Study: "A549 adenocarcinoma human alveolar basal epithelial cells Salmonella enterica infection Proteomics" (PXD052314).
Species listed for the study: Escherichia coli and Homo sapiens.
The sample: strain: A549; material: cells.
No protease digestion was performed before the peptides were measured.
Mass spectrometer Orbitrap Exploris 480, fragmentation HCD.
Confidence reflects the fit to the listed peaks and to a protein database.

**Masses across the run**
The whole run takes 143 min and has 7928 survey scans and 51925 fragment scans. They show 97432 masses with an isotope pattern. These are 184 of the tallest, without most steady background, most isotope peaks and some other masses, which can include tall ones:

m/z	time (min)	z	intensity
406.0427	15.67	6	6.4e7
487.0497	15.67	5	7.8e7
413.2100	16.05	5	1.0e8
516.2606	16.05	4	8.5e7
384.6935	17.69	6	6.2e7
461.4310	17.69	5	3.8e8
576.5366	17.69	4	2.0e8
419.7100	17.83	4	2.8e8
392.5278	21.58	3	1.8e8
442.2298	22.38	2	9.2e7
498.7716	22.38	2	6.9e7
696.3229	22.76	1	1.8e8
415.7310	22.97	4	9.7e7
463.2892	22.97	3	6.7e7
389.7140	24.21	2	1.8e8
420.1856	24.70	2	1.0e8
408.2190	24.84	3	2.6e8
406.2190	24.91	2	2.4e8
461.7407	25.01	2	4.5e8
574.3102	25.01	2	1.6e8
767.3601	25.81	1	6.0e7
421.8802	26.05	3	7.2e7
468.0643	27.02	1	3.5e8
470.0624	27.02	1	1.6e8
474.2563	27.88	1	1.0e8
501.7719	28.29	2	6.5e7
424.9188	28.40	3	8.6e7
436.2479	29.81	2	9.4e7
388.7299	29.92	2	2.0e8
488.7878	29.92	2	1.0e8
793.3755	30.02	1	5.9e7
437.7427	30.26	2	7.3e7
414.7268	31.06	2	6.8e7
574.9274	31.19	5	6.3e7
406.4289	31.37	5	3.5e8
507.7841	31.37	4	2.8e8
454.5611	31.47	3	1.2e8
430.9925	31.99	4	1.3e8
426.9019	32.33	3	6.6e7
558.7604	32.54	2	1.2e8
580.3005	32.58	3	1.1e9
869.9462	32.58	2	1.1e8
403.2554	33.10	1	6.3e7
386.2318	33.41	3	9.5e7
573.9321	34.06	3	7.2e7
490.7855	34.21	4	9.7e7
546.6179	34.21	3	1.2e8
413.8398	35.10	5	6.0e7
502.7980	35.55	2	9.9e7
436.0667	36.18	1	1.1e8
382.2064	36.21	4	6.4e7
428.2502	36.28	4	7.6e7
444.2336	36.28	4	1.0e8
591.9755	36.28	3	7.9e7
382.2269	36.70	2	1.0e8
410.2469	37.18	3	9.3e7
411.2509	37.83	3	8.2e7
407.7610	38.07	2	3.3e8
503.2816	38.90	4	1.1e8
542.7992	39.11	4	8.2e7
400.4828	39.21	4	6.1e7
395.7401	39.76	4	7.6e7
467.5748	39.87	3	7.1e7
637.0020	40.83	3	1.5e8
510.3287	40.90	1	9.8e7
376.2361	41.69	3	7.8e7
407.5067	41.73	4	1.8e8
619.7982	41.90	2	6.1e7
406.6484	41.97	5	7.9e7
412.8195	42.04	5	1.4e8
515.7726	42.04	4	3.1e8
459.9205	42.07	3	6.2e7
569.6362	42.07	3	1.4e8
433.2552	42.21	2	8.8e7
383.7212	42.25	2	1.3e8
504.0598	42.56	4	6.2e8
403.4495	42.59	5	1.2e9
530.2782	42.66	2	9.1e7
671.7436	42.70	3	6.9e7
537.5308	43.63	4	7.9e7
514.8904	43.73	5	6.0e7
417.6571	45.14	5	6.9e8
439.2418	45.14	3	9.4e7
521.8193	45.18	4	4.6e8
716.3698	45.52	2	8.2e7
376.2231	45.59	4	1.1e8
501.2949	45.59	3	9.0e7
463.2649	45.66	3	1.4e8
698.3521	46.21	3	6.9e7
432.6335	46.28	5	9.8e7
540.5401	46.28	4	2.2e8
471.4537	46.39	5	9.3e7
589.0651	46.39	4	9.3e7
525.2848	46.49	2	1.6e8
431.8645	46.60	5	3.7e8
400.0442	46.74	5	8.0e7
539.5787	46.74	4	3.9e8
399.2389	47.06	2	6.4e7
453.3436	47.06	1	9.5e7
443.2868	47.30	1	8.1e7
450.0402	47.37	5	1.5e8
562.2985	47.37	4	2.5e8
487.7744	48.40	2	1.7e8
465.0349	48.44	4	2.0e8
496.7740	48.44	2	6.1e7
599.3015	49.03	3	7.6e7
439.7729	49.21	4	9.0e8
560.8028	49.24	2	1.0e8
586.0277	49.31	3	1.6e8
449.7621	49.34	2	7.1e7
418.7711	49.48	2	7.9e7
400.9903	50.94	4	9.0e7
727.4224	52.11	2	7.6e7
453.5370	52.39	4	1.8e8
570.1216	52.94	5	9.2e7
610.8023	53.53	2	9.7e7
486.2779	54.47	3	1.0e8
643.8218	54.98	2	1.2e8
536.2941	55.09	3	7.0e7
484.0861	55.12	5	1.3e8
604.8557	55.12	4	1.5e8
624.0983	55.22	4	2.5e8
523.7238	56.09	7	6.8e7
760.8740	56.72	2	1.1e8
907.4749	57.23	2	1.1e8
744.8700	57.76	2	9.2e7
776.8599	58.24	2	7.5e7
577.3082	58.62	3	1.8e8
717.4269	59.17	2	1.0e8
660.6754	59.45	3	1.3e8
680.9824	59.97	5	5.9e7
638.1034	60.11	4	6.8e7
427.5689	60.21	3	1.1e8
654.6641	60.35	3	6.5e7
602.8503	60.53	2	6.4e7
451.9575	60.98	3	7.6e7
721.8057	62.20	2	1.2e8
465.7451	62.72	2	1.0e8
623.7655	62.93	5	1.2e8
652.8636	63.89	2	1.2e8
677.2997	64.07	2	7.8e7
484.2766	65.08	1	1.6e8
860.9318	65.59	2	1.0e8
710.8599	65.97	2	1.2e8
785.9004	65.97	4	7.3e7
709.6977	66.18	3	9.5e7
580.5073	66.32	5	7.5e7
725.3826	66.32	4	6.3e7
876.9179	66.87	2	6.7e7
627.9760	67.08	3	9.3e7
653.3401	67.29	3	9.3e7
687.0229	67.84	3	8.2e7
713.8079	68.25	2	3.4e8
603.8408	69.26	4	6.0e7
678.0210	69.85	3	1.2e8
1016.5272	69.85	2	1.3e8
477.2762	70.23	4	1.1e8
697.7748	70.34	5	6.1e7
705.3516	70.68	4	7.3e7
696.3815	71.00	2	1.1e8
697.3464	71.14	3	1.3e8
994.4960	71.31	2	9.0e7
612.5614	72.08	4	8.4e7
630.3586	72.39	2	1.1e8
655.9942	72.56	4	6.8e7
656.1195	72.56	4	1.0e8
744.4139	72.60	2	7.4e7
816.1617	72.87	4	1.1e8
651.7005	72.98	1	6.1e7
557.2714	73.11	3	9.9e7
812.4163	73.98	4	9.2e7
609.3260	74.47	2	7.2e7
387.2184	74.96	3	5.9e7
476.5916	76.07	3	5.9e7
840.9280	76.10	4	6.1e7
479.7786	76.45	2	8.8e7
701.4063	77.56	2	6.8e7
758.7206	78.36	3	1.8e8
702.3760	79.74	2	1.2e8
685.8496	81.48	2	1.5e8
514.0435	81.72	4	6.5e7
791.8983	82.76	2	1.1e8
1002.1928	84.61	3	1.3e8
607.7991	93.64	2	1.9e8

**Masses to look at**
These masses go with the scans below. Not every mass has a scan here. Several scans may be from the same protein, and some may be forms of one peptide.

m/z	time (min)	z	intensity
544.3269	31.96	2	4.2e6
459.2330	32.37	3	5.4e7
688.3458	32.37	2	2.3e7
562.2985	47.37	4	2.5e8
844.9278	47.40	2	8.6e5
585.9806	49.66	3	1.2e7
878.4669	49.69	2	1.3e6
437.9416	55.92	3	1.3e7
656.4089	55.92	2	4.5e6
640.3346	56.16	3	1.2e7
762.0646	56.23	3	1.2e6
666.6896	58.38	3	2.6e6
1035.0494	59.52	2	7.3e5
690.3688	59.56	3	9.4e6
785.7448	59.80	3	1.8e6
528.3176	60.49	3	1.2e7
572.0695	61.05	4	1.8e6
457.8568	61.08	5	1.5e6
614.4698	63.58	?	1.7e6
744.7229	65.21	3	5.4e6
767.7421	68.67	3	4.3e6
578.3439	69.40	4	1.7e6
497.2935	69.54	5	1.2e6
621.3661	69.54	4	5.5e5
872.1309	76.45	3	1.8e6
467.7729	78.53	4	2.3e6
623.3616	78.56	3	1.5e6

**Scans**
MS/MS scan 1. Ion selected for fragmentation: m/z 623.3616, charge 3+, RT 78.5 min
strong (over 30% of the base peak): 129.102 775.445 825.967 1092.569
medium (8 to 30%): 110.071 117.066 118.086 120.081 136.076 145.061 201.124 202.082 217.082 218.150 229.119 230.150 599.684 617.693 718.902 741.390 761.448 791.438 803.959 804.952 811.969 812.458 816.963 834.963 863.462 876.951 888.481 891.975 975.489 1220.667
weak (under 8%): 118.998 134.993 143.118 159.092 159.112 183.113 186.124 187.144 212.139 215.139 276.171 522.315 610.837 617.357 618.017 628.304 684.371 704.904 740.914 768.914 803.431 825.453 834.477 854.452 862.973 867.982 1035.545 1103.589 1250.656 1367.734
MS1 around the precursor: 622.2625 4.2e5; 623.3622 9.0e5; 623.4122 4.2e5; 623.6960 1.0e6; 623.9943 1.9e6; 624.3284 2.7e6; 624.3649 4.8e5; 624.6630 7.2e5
Ion assignments:
  218.150 y_2 +KA
  628.304 b_6
  741.390 b_7 +I
  718.902 b_14^2
  775.445 b_15^2 +I
  825.967 b_16^2 +T
  201.124 y_2-NH3
  816.963 b_16-H2O^2
  143.118 a_2
  617.357 p-H2O^3
  617.693 p-NH3^3
Proposed peptide: GIDRDAIAQAVRGLITKA
Confidence: fairly high
Competing matches: none in contention
Protein: Transketolase (TKT, P29401)
Apparently also in the isolation window: SGGSTLFKGFGDRLLSEV/3 at m/z 623.99, with y_1 118.086, b_2 145.061, b_3 202.082, y_8 888.481, y_9 1035.545, y_10 1092.569, y_11 1220.667, y_12 1367.734

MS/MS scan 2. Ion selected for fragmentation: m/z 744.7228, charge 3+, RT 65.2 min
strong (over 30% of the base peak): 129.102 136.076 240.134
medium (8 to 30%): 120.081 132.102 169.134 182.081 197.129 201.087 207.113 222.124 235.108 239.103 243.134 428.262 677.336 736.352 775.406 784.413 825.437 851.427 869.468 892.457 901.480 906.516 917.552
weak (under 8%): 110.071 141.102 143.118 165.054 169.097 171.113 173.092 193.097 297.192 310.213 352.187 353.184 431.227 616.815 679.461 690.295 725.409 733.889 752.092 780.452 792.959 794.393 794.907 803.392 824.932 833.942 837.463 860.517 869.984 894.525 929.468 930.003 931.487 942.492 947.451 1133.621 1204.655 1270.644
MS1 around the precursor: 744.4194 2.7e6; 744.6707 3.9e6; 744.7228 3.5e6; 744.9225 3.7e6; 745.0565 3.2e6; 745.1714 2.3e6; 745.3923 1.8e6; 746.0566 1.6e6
Ion assignments:
  132.102 y_1 +I
  235.108 b_2 +YA
  431.227 b_4 +PV
  794.393 b_14^2
  243.134 y_2-H2O
  942.492 b_9-NH3
  892.457 b_16-H2O^2
  207.113 a_2
  310.213 int. PVI
  110.071 H immonium
  136.076 Y immonium
Proposed peptide: YAPVISAEKAYHEQLTVAEI
Confidence: low
Competing matches: none in contention
Protein: Tubulin alpha-1C chain (TUBA1C, Q9BQE3), if the peptide is right

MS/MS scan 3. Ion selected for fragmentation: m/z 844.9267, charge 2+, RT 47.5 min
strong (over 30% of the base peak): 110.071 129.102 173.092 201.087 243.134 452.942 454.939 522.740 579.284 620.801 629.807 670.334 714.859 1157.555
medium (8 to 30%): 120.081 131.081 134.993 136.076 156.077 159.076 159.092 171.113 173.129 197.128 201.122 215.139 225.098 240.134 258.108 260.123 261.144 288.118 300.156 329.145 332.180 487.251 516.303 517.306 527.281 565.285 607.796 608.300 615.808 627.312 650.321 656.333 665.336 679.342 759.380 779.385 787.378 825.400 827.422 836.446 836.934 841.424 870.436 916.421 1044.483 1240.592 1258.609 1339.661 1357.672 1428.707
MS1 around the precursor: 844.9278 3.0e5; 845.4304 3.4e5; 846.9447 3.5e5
Ion assignments:
  261.144 y_2 +EI
  332.180 y_3 +A
  159.076 b_2 +SA
  288.118 b_3 +E
  487.251 b_5 +KA
  650.321 b_6 +Y
  787.378 b_7 +H
  916.421 b_8 +E
  1044.483 b_9 +Q
  522.740 b_9^2
  1157.555 b_10 +L
  579.284 b_10^2
  1258.609 b_11 +T
  629.807 b_11^2
  1357.672 b_12 +V
  679.342 b_12^2
  1428.707 b_13 +A
  714.859 b_13^2
  779.385 b_14^2 +E
  243.134 y_2-H2O
  1240.592 b_11-H2O
  620.801 b_11-H2O^2
  1339.661 b_12-H2O
  670.334 b_12-H2O^2
  131.081 a_2
  260.123 a_3
  759.380 a_7
  171.113 int. VA
  173.092 int. AE-CO
  173.129 int. TV-CO
  197.128 int. LT-H2O
  201.087 int. AE
  201.122 int. TV
  215.139 int. LT
  258.108 int. EQ
  300.156 int. VAE
  110.071 H immonium
  136.076 Y immonium
Proposed peptide: SAEKAYHEQLTVAEI
Confidence: high
Competing matches: none in contention
Protein: Tubulin alpha-1C chain (TUBA1C, Q9BQE3)

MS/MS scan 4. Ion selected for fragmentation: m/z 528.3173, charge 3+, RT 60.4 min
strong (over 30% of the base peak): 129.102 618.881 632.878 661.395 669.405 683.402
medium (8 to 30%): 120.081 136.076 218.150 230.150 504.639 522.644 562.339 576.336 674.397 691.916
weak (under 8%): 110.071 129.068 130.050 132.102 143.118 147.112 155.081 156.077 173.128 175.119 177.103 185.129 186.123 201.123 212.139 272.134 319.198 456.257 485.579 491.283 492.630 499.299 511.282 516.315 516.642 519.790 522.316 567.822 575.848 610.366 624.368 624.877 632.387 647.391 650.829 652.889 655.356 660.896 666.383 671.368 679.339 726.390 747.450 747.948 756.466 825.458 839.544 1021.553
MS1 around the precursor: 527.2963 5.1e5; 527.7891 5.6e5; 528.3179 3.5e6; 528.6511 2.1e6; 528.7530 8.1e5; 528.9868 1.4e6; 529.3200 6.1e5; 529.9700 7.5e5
Compared with scan 1, this peptide measures about 285.13 Da lighter. Recurring here: that scan's y_2. Shifted by that mass, divided by the ion's charge: that scan's b_7 to 456.257 (b_4 here), b_14^2 to 576.336 (b_11^2 here), b_15^2 to 632.878 (b_12^2 here), b_16^2 to 683.402 (b_13^2 here).
Ion assignments:
  218.150 y_2 +KA
  319.198 y_3 +T
  272.134 b_2 +RD
  456.257 b_4 +AI
  655.356 b_6 +AQ
  726.390 b_7 +A
  825.458 b_8 +V
  491.283 b_9^2 +R
  519.790 b_10^2 +G
  576.336 b_11^2 +L
  632.878 b_12^2 +I
  683.402 b_13^2 +T
  747.450 b_14^2 +K
  201.123 y_2-NH3
  839.544 y_8-H2O
  1021.553 b_10-NH3
  511.282 b_10-NH3^2
  567.822 b_11-NH3^2
  624.368 b_12-NH3^2
  674.397 b_13-H2O^2
  522.316 p-H2O^3
  522.644 p-NH3^3
  185.129 int. AI
  212.139 int. TK-H2O
  230.150 int. TK
  747.948 b_14^2 M+1
Proposed peptide: RDAIAQAVRGLITKA
Confidence: high
Competing matches: none in contention
Protein: Transketolase (TKT, P29401)

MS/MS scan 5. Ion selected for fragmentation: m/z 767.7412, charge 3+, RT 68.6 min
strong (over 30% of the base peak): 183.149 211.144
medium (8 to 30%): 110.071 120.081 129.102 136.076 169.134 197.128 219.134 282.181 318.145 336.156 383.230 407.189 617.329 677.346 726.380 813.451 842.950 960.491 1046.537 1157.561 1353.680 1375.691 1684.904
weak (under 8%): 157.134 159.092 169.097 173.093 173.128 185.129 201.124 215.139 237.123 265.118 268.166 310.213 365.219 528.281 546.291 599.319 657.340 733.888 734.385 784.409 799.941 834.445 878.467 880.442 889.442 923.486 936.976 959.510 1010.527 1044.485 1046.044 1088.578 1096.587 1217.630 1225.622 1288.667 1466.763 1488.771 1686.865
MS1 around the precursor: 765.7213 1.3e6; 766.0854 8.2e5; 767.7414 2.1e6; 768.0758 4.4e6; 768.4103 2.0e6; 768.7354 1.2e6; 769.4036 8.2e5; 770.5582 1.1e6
Ion assignments:
  219.134 y_2 +TV
  726.380 y_6
  889.442 y_7 +Y
  960.491 y_8 +A
  1088.578 y_9 +K
  1217.630 y_10 +E
  1288.667 y_11 +A
  1375.691 y_12 +S
  1488.771 y_13 +I
  1684.904 y_15 +PV
  842.950 y_15^2
  878.467 y_16^2 +A
  1010.527 y_18^2 +TY
  1046.044 y_19^2 +A
  211.144 b_2 +PL
  282.181 b_3 +A
  383.230 b_4 +T
  546.291 b_5 +Y
  617.329 b_6 +A
  813.451 b_8 +PV
  201.124 y_2-H2O
  834.445 y_15-NH3^2
  365.219 b_4-H2O
  528.281 b_5-H2O
  599.319 b_6-H2O
  183.149 a_2
  157.134 int. LA-CO
  169.097 int. AP
  169.134 int. PV-CO
  173.093 int. AT
  185.129 int. LA
  197.128 int. PV
  215.139 int. LT
  237.123 int. TY-CO
  265.118 int. TY
  268.166 int. APV
  310.213 int. PVI
  318.145 int. ATY-H2O
  336.156 int. ATY
  110.071 H immonium
  136.076 Y immonium
  1046.537 y_19^2 M+1
Proposed peptide: PLATYAPVISAEKAYHEQLTV
Confidence: high
Competing matches: none in contention
Protein: Tubulin alpha-1C chain (TUBA1C, Q9BQE3)

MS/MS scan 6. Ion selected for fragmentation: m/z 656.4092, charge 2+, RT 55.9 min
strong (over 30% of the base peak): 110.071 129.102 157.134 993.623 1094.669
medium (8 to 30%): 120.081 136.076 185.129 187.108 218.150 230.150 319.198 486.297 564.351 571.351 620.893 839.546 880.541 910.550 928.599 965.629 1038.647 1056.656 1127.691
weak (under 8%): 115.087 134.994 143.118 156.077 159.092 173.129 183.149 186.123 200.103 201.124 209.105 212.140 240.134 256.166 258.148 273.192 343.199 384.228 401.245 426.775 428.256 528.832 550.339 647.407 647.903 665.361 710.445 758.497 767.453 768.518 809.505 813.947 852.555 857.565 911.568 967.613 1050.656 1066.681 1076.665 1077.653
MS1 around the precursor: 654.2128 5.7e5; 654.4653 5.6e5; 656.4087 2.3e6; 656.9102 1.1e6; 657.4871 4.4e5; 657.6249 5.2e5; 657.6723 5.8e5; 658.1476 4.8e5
Against scan 4, this peptide measures about 271.13 Da lighter. Shared peaks include that scan's y_2 and y_3. Moved by the same mass: scan 4's b_4 to 185.129 (b_2 here), b_6 to 384.228 (b_4 here).
Ion assignments:
  218.150 y_2 +KA
  319.198 y_3 +T
  758.497 y_7
  857.565 y_8 +V
  928.599 y_9 +A
  1056.656 y_10 +Q
  528.832 y_10^2
  1127.691 y_11 +A
  564.351 y_11^2
  620.893 y_12^2 +I
  185.129 b_2 +AI
  256.166 b_3 +A
  384.228 b_4 +Q
  767.453 b_8
  880.541 b_9 +L
  993.623 b_10 +I
  1094.669 b_11 +T
  201.124 y_2-NH3
  839.546 y_8-H2O
  911.568 y_9-NH3
  1038.647 y_10-H2O
  1076.665 b_11-H2O
  1077.653 b_11-NH3
  157.134 a_2
  965.629 a_10
  1066.681 a_11
  647.407 p-H2O^2
  647.903 p-NH3^2
  200.103 int. AQ
  212.140 int. TK-H2O
  230.150 int. TK
Proposed peptide: AIAQAVRGLITKA
Confidence: high
Competing matches: none in contention
Protein: Transketolase (TKT, P29401)

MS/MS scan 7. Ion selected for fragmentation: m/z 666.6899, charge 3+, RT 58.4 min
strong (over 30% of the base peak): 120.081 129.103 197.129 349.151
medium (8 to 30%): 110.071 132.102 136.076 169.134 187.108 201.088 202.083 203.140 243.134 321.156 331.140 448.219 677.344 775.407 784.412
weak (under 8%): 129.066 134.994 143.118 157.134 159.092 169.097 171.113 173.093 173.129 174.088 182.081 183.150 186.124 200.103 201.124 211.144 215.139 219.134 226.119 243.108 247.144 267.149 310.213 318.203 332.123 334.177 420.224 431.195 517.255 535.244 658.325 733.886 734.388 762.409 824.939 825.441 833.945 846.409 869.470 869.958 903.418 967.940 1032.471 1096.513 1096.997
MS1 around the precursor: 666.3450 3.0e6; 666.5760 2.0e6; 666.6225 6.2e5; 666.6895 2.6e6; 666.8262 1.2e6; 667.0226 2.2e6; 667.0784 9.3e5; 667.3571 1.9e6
Against scan 3, this peptide measures about 309.21 Da heavier. Moved by the same mass, divided by the ion's charge: that scan's b_9^2 to 677.344 (b_12^2 here), b_10^2 to 733.886 (b_13^2 here), b_11^2 to 784.412 (b_14^2 here), b_12^2 to 833.945 (b_15^2 here), b_13^2 to 869.470 (b_16^2 here).
Ion assignments:
  132.102 y_1 +I
  197.129 b_2 +PV
  310.213 b_3 +I
  677.344 b_12^2
  733.886 b_13^2 +L
  784.412 b_14^2 +T
  833.945 b_15^2 +V
  869.470 b_16^2 +A
  243.134 y_2-H2O
  775.407 b_14-H2O^2
  824.939 b_15-H2O^2
  169.134 a_2
  110.071 H immonium
  136.076 Y immonium
  734.388 b_13^2 M+1
  825.441 b_15-H2O^2 M+1
Proposed peptide: PVISAEKAYHEQLTVAEI
Confidence: fairly high
Competing matches: none in contention
Protein: Tubulin alpha-1C chain (TUBA1C, Q9BQE3)

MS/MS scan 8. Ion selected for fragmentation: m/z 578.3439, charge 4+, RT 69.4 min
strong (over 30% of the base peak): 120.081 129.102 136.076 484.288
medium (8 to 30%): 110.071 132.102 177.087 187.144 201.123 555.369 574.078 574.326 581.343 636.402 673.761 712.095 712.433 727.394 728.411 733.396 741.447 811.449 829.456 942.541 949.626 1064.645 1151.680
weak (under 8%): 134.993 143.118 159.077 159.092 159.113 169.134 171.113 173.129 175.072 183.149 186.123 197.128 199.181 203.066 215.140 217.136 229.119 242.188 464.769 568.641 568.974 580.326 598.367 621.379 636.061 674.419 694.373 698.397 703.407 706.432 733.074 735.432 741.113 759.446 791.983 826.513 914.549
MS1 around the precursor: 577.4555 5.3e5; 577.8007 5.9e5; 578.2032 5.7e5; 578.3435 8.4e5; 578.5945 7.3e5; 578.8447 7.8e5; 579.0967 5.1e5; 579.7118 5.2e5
Ion assignments:
  177.087 y_2 +SA
  741.447 y_13^2
  791.983 y_14^2 +T
  484.288 b_4
  581.343 b_5 +P
  728.411 b_6 +F
  829.456 b_7 +T
  942.541 b_8 +I
  698.397 b_12^2
  598.367 b_15^3 +RKL
  636.061 b_16^3 +I
  673.761 b_17^3 +L
  712.095 b_18^3 +D
  741.113 b_19^3 +S
  159.077 y_2-H2O
  120.081 b_2-NH3^2
  811.449 b_7-H2O
  914.549 a_8
  574.078 p-NH3^4
  175.072 int. DS-CO
  187.144 int. TI-CO
  197.128 int. TI-H2O
  201.123 int. LD-CO
  203.066 int. DS
  215.140 int. TI
  229.119 int. LD
  242.188 int. IK
  574.326 p-NH3^4 M+1
  712.433 b_18^3 M+1
Proposed peptide: RVLDPFTIKPLDRKLILDSA
Confidence: high
Competing matches: none in contention
Protein: Transketolase (TKT, P29401)

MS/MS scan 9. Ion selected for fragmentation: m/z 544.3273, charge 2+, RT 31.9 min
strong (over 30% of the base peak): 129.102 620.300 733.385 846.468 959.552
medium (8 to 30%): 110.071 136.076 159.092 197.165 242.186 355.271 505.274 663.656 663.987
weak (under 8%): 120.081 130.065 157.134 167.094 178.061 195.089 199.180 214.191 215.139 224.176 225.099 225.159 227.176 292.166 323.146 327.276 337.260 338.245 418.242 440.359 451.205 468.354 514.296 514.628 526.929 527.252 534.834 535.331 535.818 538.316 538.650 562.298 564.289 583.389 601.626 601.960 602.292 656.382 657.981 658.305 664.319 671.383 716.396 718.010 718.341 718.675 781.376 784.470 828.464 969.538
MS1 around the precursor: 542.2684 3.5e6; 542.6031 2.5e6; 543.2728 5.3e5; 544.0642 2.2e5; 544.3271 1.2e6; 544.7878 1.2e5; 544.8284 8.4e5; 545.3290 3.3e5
Ion assignments:
  418.242 y_4
  505.274 y_5 +S
  620.300 y_6 +D
  733.385 y_7 +L
  846.468 y_8 +I
  959.552 y_9 +L
  242.186 b_2 +KL
  355.271 b_3 +I
  468.354 b_4 +L
  602.292 y_6-H2O
  828.464 y_8-H2O
  224.176 b_2-H2O
  225.159 b_2-NH3
  337.260 b_3-H2O
  338.245 b_3-NH3
  214.191 a_2
  327.276 a_3
  440.359 a_4
  535.818 p-NH3^2
  199.180 int. LI-CO
  227.176 int. LI
Proposed peptide: KLILDSARAT
Confidence: high
Competing matches: none in contention
Protein: Transketolase (TKT, P29401)

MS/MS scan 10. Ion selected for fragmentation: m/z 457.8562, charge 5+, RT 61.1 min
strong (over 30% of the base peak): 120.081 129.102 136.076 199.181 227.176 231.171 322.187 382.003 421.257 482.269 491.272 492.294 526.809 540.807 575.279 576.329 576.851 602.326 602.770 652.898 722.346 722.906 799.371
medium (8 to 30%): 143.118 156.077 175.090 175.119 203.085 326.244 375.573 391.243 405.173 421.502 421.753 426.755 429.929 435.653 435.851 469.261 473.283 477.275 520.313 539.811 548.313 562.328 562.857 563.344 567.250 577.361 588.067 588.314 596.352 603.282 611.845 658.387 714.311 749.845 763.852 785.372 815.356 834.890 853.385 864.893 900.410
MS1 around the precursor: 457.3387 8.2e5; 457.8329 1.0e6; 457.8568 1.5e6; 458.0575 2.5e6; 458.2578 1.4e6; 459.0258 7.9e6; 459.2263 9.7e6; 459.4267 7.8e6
Ion assignments:
  405.173 y_3 +DRD
  575.279 y_5 +GI
  722.346 y_6 +F
  853.385 y_7 +M
  391.243 b_7^2
  539.811 b_10^2 +PAE
  652.898 b_12^2 +LL
  120.081 b_2-NH3^2
Proposed peptide: RVPRSGKPAELLKMFGIDRD
Confidence: fairly high
Competing matches: none in contention
Protein: Transketolase (TKT, P29401)

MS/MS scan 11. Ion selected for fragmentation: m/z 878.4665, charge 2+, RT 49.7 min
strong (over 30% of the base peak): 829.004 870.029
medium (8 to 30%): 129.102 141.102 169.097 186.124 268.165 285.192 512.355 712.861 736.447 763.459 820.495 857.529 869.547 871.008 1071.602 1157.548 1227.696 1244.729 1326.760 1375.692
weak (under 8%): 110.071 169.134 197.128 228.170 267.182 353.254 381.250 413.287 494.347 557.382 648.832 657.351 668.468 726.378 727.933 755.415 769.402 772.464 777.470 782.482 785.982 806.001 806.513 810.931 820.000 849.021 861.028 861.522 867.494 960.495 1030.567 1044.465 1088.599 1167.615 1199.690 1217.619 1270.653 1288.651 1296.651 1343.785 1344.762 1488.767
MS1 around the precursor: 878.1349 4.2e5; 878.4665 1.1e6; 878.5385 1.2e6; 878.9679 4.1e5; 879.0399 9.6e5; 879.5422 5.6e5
Against scan 5, the neutral mass is about 545.28 Da lighter. The peaks in common include that scan's y_6, y_10, y_11, y_12 and y_13. Moved by the same mass: that scan's b_8 to 268.165 (b_3 here).
Ion assignments:
  726.378 y_6
  1217.619 y_10
  1288.651 y_11 +A
  1375.692 y_12 +S
  1488.767 y_13 +I
  169.097 b_2 +AP
  268.165 b_3 +V
  381.250 b_4 +I
  867.494 b_9
  1030.567 b_10 +Y
  1167.615 b_11 +H
  1296.651 b_12 +E
  648.832 b_12^2
  712.861 b_13^2 +Q
  769.402 b_14^2 +L
  1270.653 y_11-H2O
  810.931 b_15-H2O^2
  141.102 a_2
  353.254 a_4
  110.071 H immonium
Proposed peptide: APVISAEKAYHEQLTV
Confidence: high
Competing matches: none in contention
Protein: Tubulin alpha-1C chain (TUBA1C, Q9BQE3)
Apparently also in the isolation window: GKVKVGVNGFGRIGRLV/2 at m/z 878.54, with b_2 186.124, b_3 285.192, b_4 413.287, b_5 512.355, y_12 1244.729, y_13 1343.785

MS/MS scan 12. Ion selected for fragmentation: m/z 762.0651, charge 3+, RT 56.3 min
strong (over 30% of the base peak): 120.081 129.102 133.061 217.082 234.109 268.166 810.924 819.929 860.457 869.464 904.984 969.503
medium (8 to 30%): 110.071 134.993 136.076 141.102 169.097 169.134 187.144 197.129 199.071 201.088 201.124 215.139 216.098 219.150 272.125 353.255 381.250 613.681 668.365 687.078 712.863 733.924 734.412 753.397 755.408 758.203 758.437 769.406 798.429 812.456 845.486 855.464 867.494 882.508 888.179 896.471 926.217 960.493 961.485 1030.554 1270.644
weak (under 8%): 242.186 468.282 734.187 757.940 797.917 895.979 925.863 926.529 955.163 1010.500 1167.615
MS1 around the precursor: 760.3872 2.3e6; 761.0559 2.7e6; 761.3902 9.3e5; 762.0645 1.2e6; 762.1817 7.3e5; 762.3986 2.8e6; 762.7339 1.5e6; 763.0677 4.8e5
Compared with scan 11, the neutral mass is about 528.26 Da heavier. Shared peaks include scan 11's b_2, b_3, b_4, b_9, b_10, b_11, b_13^2 and b_14^2.
Ion assignments:
  133.061 y_1 +N
  234.109 y_2 +T
  169.097 b_2 +AP
  268.166 b_3 +V
  381.250 b_4 +I
  468.282 b_5 +S
  668.365 b_7 +AE
  867.494 b_9 +KA
  1030.554 b_10 +Y
  1167.615 b_11 +H
  712.863 b_13^2 +EQ
  769.406 b_14^2 +L
  819.929 b_15^2 +T
  869.464 b_16^2 +V
  904.984 b_17^2 +A
  969.503 b_18^2 +E
  216.098 y_2-H2O
  217.082 y_2-NH3
  810.924 b_15-H2O^2
  895.979 b_17-H2O^2
  896.471 b_17-NH3^2
  960.493 b_18-H2O^2
  141.102 a_2
  353.255 a_4
  169.134 int. PV-CO
  187.144 int. LT-CO
  197.129 int. PV
  201.088 int. AE
  201.124 int. IS
  215.139 int. LT
  110.071 H immonium
  136.076 Y immonium
Proposed peptide: APVISAEKAYHEQLTVAEITN
Confidence: high
Competing matches: none in contention
Protein: Tubulin alpha-1C chain (TUBA1C, Q9BQE3)

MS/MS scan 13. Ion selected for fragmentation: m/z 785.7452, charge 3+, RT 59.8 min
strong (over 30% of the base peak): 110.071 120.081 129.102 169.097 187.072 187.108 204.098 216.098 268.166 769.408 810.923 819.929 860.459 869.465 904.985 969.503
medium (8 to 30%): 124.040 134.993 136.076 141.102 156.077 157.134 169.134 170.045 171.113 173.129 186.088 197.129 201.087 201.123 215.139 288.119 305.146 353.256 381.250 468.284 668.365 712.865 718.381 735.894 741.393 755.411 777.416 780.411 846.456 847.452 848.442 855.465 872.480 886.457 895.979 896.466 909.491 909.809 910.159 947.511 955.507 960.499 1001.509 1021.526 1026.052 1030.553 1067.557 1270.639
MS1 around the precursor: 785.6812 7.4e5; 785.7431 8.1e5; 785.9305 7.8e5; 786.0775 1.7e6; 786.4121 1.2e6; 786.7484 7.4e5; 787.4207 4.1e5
Relative to scan 12, this peptide measures about 71.04 Da heavier. The peaks in common include that scan's b_7, b_10, b_13^2, b_14^2, b_15^2, b_16^2, b_17^2 and b_18^2. Moved by the same mass: that scan's y_1 to 204.098 (y_2 here), y_2 to 305.146 (y_3 here).
Ion assignments:
  204.098 y_2 +NA
  305.146 y_3 +T
  169.097 b_2 +AP
  268.166 b_3 +V
  381.250 b_4 +I
  468.284 b_5 +S
  668.365 b_7 +AE
  1030.553 b_10 +KAY
  712.865 b_13^2 +HEQ
  769.408 b_14^2 +L
  819.929 b_15^2 +T
  869.465 b_16^2 +V
  904.985 b_17^2 +A
  969.503 b_18^2 +E
  1026.052 b_19^2 +I
  186.088 y_2-H2O
  187.072 y_2-NH3
  288.119 y_3-NH3
  810.923 b_15-H2O^2
  860.459 b_16-H2O^2
  895.979 b_17-H2O^2
  896.466 b_17-NH3^2
  960.499 b_18-H2O^2
  1067.557 b_20-H2O^2
  141.102 a_2
  353.256 a_4
  169.134 int. PV-CO
  171.113 int. VA
  173.129 int. IS-CO
  197.129 int. PV
  201.087 int. AE
  201.123 int. IS
  215.139 int. LT
  216.098 int. TN
  110.071 H immonium
  136.076 Y immonium
Proposed peptide: APVISAEKAYHEQLTVAEITNA
Confidence: high
Competing matches: none in contention
Protein: Tubulin alpha-1C chain (TUBA1C, Q9BQE3)

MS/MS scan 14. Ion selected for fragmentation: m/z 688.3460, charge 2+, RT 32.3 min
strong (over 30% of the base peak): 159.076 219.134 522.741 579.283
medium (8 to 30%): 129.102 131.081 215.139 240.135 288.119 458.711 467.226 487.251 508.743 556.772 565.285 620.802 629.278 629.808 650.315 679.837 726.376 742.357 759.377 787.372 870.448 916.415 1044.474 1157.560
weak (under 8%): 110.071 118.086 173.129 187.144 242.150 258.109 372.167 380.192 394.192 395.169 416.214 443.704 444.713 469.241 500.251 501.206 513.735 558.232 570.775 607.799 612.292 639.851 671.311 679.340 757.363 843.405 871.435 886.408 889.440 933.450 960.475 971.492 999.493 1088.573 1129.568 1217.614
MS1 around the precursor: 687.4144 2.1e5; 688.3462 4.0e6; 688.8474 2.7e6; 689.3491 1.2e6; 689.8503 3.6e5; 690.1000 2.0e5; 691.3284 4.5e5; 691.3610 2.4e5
Relative to scan 3, this peptide measures about 313.16 Da lighter. The peaks in common include scan 3's b_6, b_7, b_8, b_9, b_9^2, b_10, b_10^2 and b_11^2.
Ion assignments:
  118.086 y_1 +V
  219.134 y_2 +T
  726.376 y_6
  889.440 y_7 +Y
  960.475 y_8 +A
  1088.573 y_9 +K
  1217.614 y_10 +E
  159.076 b_2 +SA
  288.119 b_3 +E
  416.214 b_4 +K
  487.251 b_5 +A
  650.315 b_6 +Y
  787.372 b_7 +H
  394.192 b_7^2
  916.415 b_8 +E
  458.711 b_8^2
  1044.474 b_9 +Q
  522.741 b_9^2
  1157.560 b_10 +L
  579.283 b_10^2
  629.808 b_11^2 +T
  871.435 y_7-H2O
  469.241 b_5-H2O
  513.735 b_9-H2O^2
  570.775 b_10-NH3^2
  620.802 b_11-H2O^2
  131.081 a_2
  759.377 a_7
  1129.568 a_10
  679.340 p-H2O^2
  679.837 p-NH3^2
  187.144 int. LT-CO
  215.139 int. LT
  242.150 int. QL
  258.109 int. EQ
  372.167 int. AYH
  395.169 int. HEQ
  501.206 int. AYHE
  558.232 int. YHEQ
  110.071 H immonium
Proposed peptide: SAEKAYHEQLTV
Confidence: high
Competing matches: none in contention
Protein: Tubulin alpha-1C chain (TUBA1C, Q9BQE3)

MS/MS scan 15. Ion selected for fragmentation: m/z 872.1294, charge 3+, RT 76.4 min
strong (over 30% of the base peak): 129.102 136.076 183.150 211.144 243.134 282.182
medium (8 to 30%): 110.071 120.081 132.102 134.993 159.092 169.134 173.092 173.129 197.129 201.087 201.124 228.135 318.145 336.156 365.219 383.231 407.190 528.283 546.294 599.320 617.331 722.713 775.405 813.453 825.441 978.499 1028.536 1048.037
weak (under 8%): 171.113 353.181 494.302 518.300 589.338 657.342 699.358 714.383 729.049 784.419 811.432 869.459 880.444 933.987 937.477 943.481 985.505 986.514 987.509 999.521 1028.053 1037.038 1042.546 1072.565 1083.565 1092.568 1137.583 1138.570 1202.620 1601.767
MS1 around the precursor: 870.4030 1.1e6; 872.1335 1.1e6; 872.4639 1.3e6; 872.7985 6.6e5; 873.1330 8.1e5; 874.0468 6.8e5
Compared with scan 5, this peptide measures about 313.16 Da heavier. The peaks in common include scan 5's b_2, b_3, b_4, b_5, b_6 and b_8.
Ion assignments:
  132.102 y_1 +I
  211.144 b_2 +PL
  282.182 b_3 +A
  383.231 b_4 +T
  546.294 b_5 +Y
  617.331 b_6 +A
  714.383 b_7 +P
  813.453 b_8 +V
  985.505 b_18^2
  1092.568 b_20^2 +LT
  243.134 y_2-H2O
  365.219 b_4-H2O
  528.283 b_5-H2O
  599.320 b_6-H2O
  1083.565 b_20-H2O^2
  183.150 a_2
  518.300 a_5
  589.338 a_6
  169.134 int. PV-CO
  171.113 int. VA
  173.092 int. AT
  173.129 int. IS-CO
  197.129 int. PV
  201.087 int. AE
  201.124 int. IS
  318.145 int. ATY-H2O
  336.156 int. ATY
  407.190 int. ATYA
  110.071 H immonium
  136.076 Y immonium
Proposed peptide: PLATYAPVISAEKAYHEQLTVAEI
Confidence: fairly high
Competing matches: none in contention
Protein: Tubulin alpha-1C chain (TUBA1C, Q9BQE3)

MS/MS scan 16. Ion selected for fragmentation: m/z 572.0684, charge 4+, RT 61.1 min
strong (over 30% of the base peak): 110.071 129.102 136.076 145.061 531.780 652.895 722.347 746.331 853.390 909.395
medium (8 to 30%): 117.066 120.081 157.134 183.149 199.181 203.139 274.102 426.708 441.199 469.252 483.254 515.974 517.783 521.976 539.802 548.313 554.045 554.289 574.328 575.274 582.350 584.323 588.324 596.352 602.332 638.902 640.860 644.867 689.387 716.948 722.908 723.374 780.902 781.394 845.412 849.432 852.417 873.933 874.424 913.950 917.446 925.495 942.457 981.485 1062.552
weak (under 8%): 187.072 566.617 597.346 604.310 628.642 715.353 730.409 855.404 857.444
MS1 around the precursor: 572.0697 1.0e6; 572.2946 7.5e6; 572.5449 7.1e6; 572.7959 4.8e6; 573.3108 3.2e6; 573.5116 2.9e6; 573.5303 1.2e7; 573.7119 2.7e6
The same neutral mass as scan 10, at another charge and at about the same time. The peaks in common include scan 10's b_10^2, b_12^2, y_5, y_6 and y_7.
Ion assignments:
  575.274 y_5
  722.347 y_6 +F
  853.390 y_7 +M
  981.485 y_8 +K
  596.352 b_5
  539.802 b_10^2
  652.895 b_12^2 +LL
  716.948 b_13^2 +K
  521.976 b_14^3 +M
  120.081 b_2-NH3^2
Proposed peptide: RVPRSGKPAELLKMFGIDRD
Confidence: fairly high
Competing matches: none in contention
Protein: Transketolase (TKT, P29401)

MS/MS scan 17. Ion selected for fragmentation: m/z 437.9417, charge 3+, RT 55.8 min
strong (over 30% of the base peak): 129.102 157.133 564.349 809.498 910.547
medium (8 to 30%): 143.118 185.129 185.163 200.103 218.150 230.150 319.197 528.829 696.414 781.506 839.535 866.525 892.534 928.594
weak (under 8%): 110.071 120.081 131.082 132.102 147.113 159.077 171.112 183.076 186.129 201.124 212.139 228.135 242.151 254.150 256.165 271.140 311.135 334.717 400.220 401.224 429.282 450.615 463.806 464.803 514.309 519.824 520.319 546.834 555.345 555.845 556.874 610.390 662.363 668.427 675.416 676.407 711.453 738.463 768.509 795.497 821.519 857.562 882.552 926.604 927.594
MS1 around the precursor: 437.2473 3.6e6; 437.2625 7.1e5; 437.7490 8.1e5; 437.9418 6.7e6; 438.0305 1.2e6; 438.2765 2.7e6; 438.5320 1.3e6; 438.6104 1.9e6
Same neutral mass as scan 6, in a different charge state and at about the same time. The peaks in common include scan 6's b_2, b_3, y_2, y_3, y_8, y_9, y_10^2 and y_11^2.
Ion assignments:
  218.150 y_2 +KA
  319.197 y_3 +T
  857.562 y_8
  429.282 y_8^2
  928.594 y_9 +A
  464.803 y_9^2
  528.829 y_10^2 +Q
  564.349 y_11^2 +A
  185.129 b_2 +AI
  256.165 b_3 +A
  201.124 y_2-NH3
  519.824 y_10-H2O^2
  520.319 y_10-NH3^2
  555.345 y_11-H2O^2
  157.133 a_2
  143.118 int. AV-CO
  171.112 int. AV
  200.103 int. AQ
  212.139 int. TK-H2O
  230.150 int. TK
  271.140 int. AQA
Proposed peptide: AIAQAVRGLITKA
Confidence: high
Competing matches: none in contention
Protein: Transketolase (TKT, P29401)

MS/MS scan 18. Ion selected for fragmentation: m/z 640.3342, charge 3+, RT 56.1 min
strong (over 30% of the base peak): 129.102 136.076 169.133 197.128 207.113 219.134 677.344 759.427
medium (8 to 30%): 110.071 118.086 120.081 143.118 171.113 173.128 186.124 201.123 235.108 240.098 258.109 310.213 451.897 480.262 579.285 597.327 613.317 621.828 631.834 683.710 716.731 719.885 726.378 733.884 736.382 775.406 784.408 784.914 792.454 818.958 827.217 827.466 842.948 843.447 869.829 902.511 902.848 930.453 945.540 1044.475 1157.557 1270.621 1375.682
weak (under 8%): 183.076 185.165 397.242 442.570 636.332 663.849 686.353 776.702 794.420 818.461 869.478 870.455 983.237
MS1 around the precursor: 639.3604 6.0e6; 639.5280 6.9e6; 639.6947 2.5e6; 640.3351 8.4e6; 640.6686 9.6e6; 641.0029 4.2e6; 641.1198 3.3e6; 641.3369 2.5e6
Against scan 5, this peptide measures about 382.22 Da lighter. Recurring here: scan 5's y_2, y_6, y_12 and y_15^2. Shifted by that mass: scan 5's b_6 to 235.108 (b_2 here).
Ion assignments:
  118.086 y_1 +V
  219.134 y_2 +T
  726.378 y_6
  1375.682 y_12
  794.420 y_14^2 +VI
  842.948 y_15^2 +P
  235.108 b_2 +YA
  480.262 b_9^2
  201.123 y_2-H2O
  207.113 a_2
  310.213 int. PVI
  397.242 int. PVIS
  597.327 int. PVISAE
  110.071 H immonium
  136.076 Y immonium
  843.447 y_15^2 M+1
Proposed peptide: YAPVISAEKAYHEQLTV
Confidence: fairly high
Competing matches: none in contention
Protein: Tubulin alpha-1C chain (TUBA1C, Q9BQE3)

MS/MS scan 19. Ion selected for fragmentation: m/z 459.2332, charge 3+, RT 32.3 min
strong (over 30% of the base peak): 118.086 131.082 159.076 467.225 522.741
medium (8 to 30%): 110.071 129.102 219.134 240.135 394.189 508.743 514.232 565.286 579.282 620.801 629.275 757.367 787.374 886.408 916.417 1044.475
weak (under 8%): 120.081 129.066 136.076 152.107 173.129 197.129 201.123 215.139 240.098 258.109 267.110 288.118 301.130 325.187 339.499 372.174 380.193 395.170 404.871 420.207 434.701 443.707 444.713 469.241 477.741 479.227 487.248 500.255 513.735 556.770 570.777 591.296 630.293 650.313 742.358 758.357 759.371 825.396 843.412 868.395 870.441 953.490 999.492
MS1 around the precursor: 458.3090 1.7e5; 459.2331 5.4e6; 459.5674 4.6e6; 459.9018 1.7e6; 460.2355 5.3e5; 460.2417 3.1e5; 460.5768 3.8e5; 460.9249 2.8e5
Same neutral mass as scan 14, at another charge and at about the same time. The peaks in common include scan 14's b_7, b_7^2, b_8, b_9, b_9^2, b_10^2, y_1 and y_2.
Ion assignments:
  118.086 y_1 +V
  219.134 y_2 +T
  159.076 b_2 +SA
  288.118 b_3 +E
  487.248 b_5 +KA
  650.313 b_6 +Y
  787.374 b_7 +H
  394.189 b_7^2
  916.417 b_8 +E
  1044.475 b_9 +Q
  522.741 b_9^2
  579.282 b_10^2 +L
  201.123 y_2-H2O
  469.241 b_5-H2O
  513.735 b_9-H2O^2
  514.232 b_9-NH3^2
  620.801 b_11-H2O^2
  131.082 a_2
  197.129 int. LT-H2O
  215.139 int. LT
  240.098 int. EQ-H2O
  258.109 int. EQ
  267.110 int. HE
  301.130 int. YH
  395.170 int. HEQ
  110.071 H immonium
  136.076 Y immonium
Proposed peptide: SAEKAYHEQLTV
Confidence: high
Competing matches: none in contention
Protein: Tubulin alpha-1C chain (TUBA1C, Q9BQE3)

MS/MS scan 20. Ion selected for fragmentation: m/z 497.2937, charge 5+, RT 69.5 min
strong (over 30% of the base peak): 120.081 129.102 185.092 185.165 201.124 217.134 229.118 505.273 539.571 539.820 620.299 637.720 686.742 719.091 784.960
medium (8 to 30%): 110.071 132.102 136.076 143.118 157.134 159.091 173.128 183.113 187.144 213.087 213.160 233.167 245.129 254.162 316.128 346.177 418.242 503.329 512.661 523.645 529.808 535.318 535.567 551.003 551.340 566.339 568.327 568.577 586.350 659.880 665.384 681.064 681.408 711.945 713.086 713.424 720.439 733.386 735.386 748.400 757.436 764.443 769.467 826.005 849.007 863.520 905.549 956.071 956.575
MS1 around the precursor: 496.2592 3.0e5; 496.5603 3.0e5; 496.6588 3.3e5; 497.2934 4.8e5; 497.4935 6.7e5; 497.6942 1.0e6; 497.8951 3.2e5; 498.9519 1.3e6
Against scan 9, the neutral mass is about 1394.79 Da heavier. Shared peaks include scan 9's y_4, y_5, y_6 and y_7.
Ion assignments:
  418.242 y_4
  505.273 y_5 +S
  620.299 y_6 +D
  733.386 y_7 +L
  784.960 y_14^2
  523.645 y_14^3
  849.007 y_15^2 +K
  566.339 y_15^3
  905.549 y_16^2 +I
  956.071 y_17^2 +T
  637.720 y_17^3
  686.742 y_18^3 +F
  719.091 y_19^3 +P
  757.436 y_20^3 +D
  213.160 b_2 +VL
  535.318 y_10-H2O^2
  185.165 a_2
  185.092 int. DP-CO
  201.124 int. LD-CO
  213.087 int. DP
  217.134 int. PF-CO
  229.118 int. LD
  245.129 int. PF
  346.177 int. PFT
  120.081 F immonium
  956.575 y_17^2 M+1
Proposed peptide: VLDPFTIKPLDRKLILDSARAT
Confidence: high
Competing matches: none in contention
Protein: Transketolase (TKT, P29401)

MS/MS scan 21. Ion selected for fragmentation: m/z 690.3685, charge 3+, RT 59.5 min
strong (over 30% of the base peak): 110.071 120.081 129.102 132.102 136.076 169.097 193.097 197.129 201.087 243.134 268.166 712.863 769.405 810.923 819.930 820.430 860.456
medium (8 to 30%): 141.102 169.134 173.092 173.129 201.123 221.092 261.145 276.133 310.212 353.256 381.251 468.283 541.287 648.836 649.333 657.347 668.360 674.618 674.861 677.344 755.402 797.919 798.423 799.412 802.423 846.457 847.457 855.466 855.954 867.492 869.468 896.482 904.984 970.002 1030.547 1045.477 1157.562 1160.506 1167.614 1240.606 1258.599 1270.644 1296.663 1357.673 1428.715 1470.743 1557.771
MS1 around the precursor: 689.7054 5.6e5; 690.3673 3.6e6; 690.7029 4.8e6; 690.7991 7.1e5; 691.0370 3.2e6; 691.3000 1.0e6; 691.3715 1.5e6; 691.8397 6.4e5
Relative to scan 7, this peptide measures about 71.04 Da heavier. The peaks in common include scan 7's y_1. Moved by the same mass, divided by the ion's charge: that scan's b_2 to 268.166 (b_3 here), b_3 to 381.251 (b_4 here), b_12^2 to 712.863 (b_13^2 here), b_13^2 to 769.405 (b_14^2 here), b_14^2 to 819.930 (b_15^2 here).
Ion assignments:
  132.102 y_1 +I
  261.145 y_2 +E
  169.097 b_2 +AP
  268.166 b_3 +V
  381.251 b_4 +I
  468.283 b_5 +S
  668.360 b_7 +AE
  867.492 b_9 +KA
  1167.614 b_11 +YH
  1296.663 b_12 +E
  648.836 b_12^2
  712.863 b_13^2 +Q
  769.405 b_14^2 +L
  819.930 b_15^2 +T
  869.468 b_16^2 +V
  904.984 b_17^2 +A
  243.134 y_2-H2O
  810.923 b_15-H2O^2
  860.456 b_16-H2O^2
  141.102 a_2
  353.256 a_4
  169.134 int. PV-CO
  173.092 int. AE-CO
  173.129 int. IS-CO
  197.129 int. PV
  201.087 int. AE
  201.123 int. IS
  310.212 int. PVI
  110.071 H immonium
  136.076 Y immonium
  649.333 b_12^2 M+1
  820.430 b_15^2 M+1
Proposed peptide: APVISAEKAYHEQLTVAEI
Confidence: high
Competing matches: none in contention
Protein: Tubulin alpha-1C chain (TUBA1C, Q9BQE3)

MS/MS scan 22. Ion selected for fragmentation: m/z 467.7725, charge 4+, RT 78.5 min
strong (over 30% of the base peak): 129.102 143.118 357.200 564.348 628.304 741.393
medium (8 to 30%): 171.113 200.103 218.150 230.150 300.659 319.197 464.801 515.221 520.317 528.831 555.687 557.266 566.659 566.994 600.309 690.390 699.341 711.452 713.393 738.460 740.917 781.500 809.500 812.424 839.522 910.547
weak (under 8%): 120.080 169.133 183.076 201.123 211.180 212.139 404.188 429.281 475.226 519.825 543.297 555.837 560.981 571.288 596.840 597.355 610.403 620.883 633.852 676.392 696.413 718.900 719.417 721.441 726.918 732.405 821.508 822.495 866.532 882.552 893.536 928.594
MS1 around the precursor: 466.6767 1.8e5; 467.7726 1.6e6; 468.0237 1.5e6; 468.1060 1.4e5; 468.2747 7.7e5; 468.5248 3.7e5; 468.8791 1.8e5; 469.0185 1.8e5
Same neutral mass as scan 1, in a different charge state and at about the same time. Recurring here: that scan's b_6, b_7, b_14^2 and y_2.
Ion assignments:
  218.150 y_2 +KA
  319.197 y_3 +T
  429.281 y_8^2
  928.594 y_9 +A
  464.801 y_9^2
  528.831 y_10^2 +Q
  564.348 y_11^2 +A
  620.883 y_12^2 +I
  566.659 y_16^3
  171.113 b_2 +GI
  557.266 b_5 +DRD
  628.304 b_6 +A
  741.393 b_7 +I
  812.424 b_8 +A
  633.852 b_12^2
  718.900 b_14^2 +GL
  201.123 y_2-NH3
  519.825 y_10-H2O^2
  520.317 y_10-NH3^2
  555.837 y_11-NH3^2
  143.118 a_2
  600.309 a_6
  713.393 a_7
  200.103 int. AQ
  212.139 int. TK-H2O
  230.150 int. TK
  566.994 y_16^3 M+1
Proposed peptide: GIDRDAIAQAVRGLITKA
Confidence: high
Competing matches: none in contention
Protein: Transketolase (TKT, P29401)

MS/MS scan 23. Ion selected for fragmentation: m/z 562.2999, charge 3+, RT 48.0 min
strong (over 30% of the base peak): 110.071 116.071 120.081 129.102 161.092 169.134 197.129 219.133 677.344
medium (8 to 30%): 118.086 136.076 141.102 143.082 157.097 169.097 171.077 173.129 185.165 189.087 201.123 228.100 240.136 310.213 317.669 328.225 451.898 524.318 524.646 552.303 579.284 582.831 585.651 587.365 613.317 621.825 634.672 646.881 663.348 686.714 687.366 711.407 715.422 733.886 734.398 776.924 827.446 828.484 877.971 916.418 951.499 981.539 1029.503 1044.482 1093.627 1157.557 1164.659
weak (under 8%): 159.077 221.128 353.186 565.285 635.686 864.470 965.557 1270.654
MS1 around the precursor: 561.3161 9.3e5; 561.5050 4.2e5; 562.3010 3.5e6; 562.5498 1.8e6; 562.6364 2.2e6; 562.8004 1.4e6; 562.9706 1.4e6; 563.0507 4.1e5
Relative to scan 11, this peptide measures about 71.04 Da lighter. Shifted by that mass, divided by the ion's charge: scan 11's b_3 to 197.129 (b_2 here), b_4 to 310.213 (b_3 here), b_12^2 to 613.317 (b_11^2 here), b_13^2 to 677.344 (b_12^2 here), b_14^2 to 733.886 (b_13^2 here).
Ion assignments:
  118.086 y_1 +V
  219.133 y_2 +T
  197.129 b_2 +PV
  310.213 b_3 +I
  613.317 b_11^2
  677.344 b_12^2 +Q
  733.886 b_13^2 +L
  201.123 y_2-H2O
  1270.654 y_11-H2O
  169.134 a_2
  110.071 H immonium
  136.076 Y immonium
Proposed peptide: PVISAEKAYHEQLTV
Confidence: fairly high
Competing matches: none in contention
Protein: Tubulin alpha-1C chain (TUBA1C, Q9BQE3)
Apparently also in the isolation window: STGVFTTMEKAGAHLQGGAKRV/4 at m/z 562.30, with b_2 189.087, y_6 587.365, y_7 715.422, y_11 1093.627, y_12 1164.659

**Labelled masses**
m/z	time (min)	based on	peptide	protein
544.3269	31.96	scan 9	KLILDSARAT	TKT
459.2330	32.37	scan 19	SAEKAYHEQLTV	TUBA1C
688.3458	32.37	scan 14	SAEKAYHEQLTV	TUBA1C
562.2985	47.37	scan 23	PVISAEKAYHEQLTV	TUBA1C
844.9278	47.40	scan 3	SAEKAYHEQLTVAEI	TUBA1C
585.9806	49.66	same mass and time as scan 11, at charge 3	APVISAEKAYHEQLTV	TUBA1C
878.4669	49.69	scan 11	APVISAEKAYHEQLTV	TUBA1C
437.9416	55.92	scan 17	AIAQAVRGLITKA	TKT
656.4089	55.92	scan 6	AIAQAVRGLITKA	TKT
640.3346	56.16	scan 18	YAPVISAEKAYHEQLTV	TUBA1C
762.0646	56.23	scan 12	APVISAEKAYHEQLTVAEITN	TUBA1C
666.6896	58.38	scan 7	PVISAEKAYHEQLTVAEI	TUBA1C
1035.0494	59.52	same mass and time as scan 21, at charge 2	APVISAEKAYHEQLTVAEI	TUBA1C
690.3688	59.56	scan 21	APVISAEKAYHEQLTVAEI	TUBA1C
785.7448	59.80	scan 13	APVISAEKAYHEQLTVAEITNA	TUBA1C
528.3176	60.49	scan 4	RDAIAQAVRGLITKA	TKT
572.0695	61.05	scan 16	RVPRSGKPAELLKMFGIDRD	TKT
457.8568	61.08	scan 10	RVPRSGKPAELLKMFGIDRD	TKT
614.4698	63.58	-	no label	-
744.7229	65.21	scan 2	YAPVISAEKAYHEQLTVAEI (uncertain)	TUBA1C, if the peptide is right
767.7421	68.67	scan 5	PLATYAPVISAEKAYHEQLTV	TUBA1C
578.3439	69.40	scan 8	RVLDPFTIKPLDRKLILDSA	TKT
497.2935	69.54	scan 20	VLDPFTIKPLDRKLILDSARAT	TKT
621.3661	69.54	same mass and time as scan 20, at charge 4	VLDPFTIKPLDRKLILDSARAT	TKT
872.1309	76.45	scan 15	PLATYAPVISAEKAYHEQLTVAEI	TUBA1C
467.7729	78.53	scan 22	GIDRDAIAQAVRGLITKA	TKT
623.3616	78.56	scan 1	GIDRDAIAQAVRGLITKA	TKT

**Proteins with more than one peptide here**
- Scans 1, 4, 6, 8, 9, 10, 16, 17, 20 and 22: 7 peptides of Transketolase (TKT, P29401). These scans cover residues 530-552 and 591-623 of its 623 residues.
- Scans 3, 5, 7, 11, 12, 13, 14, 15, 18, 19, 21 and 23: 11 peptides of Tubulin alpha-1C chain (TUBA1C, Q9BQE3). These scans cover residues 268-294 of its 449 residues. Scan 2 may belong here too.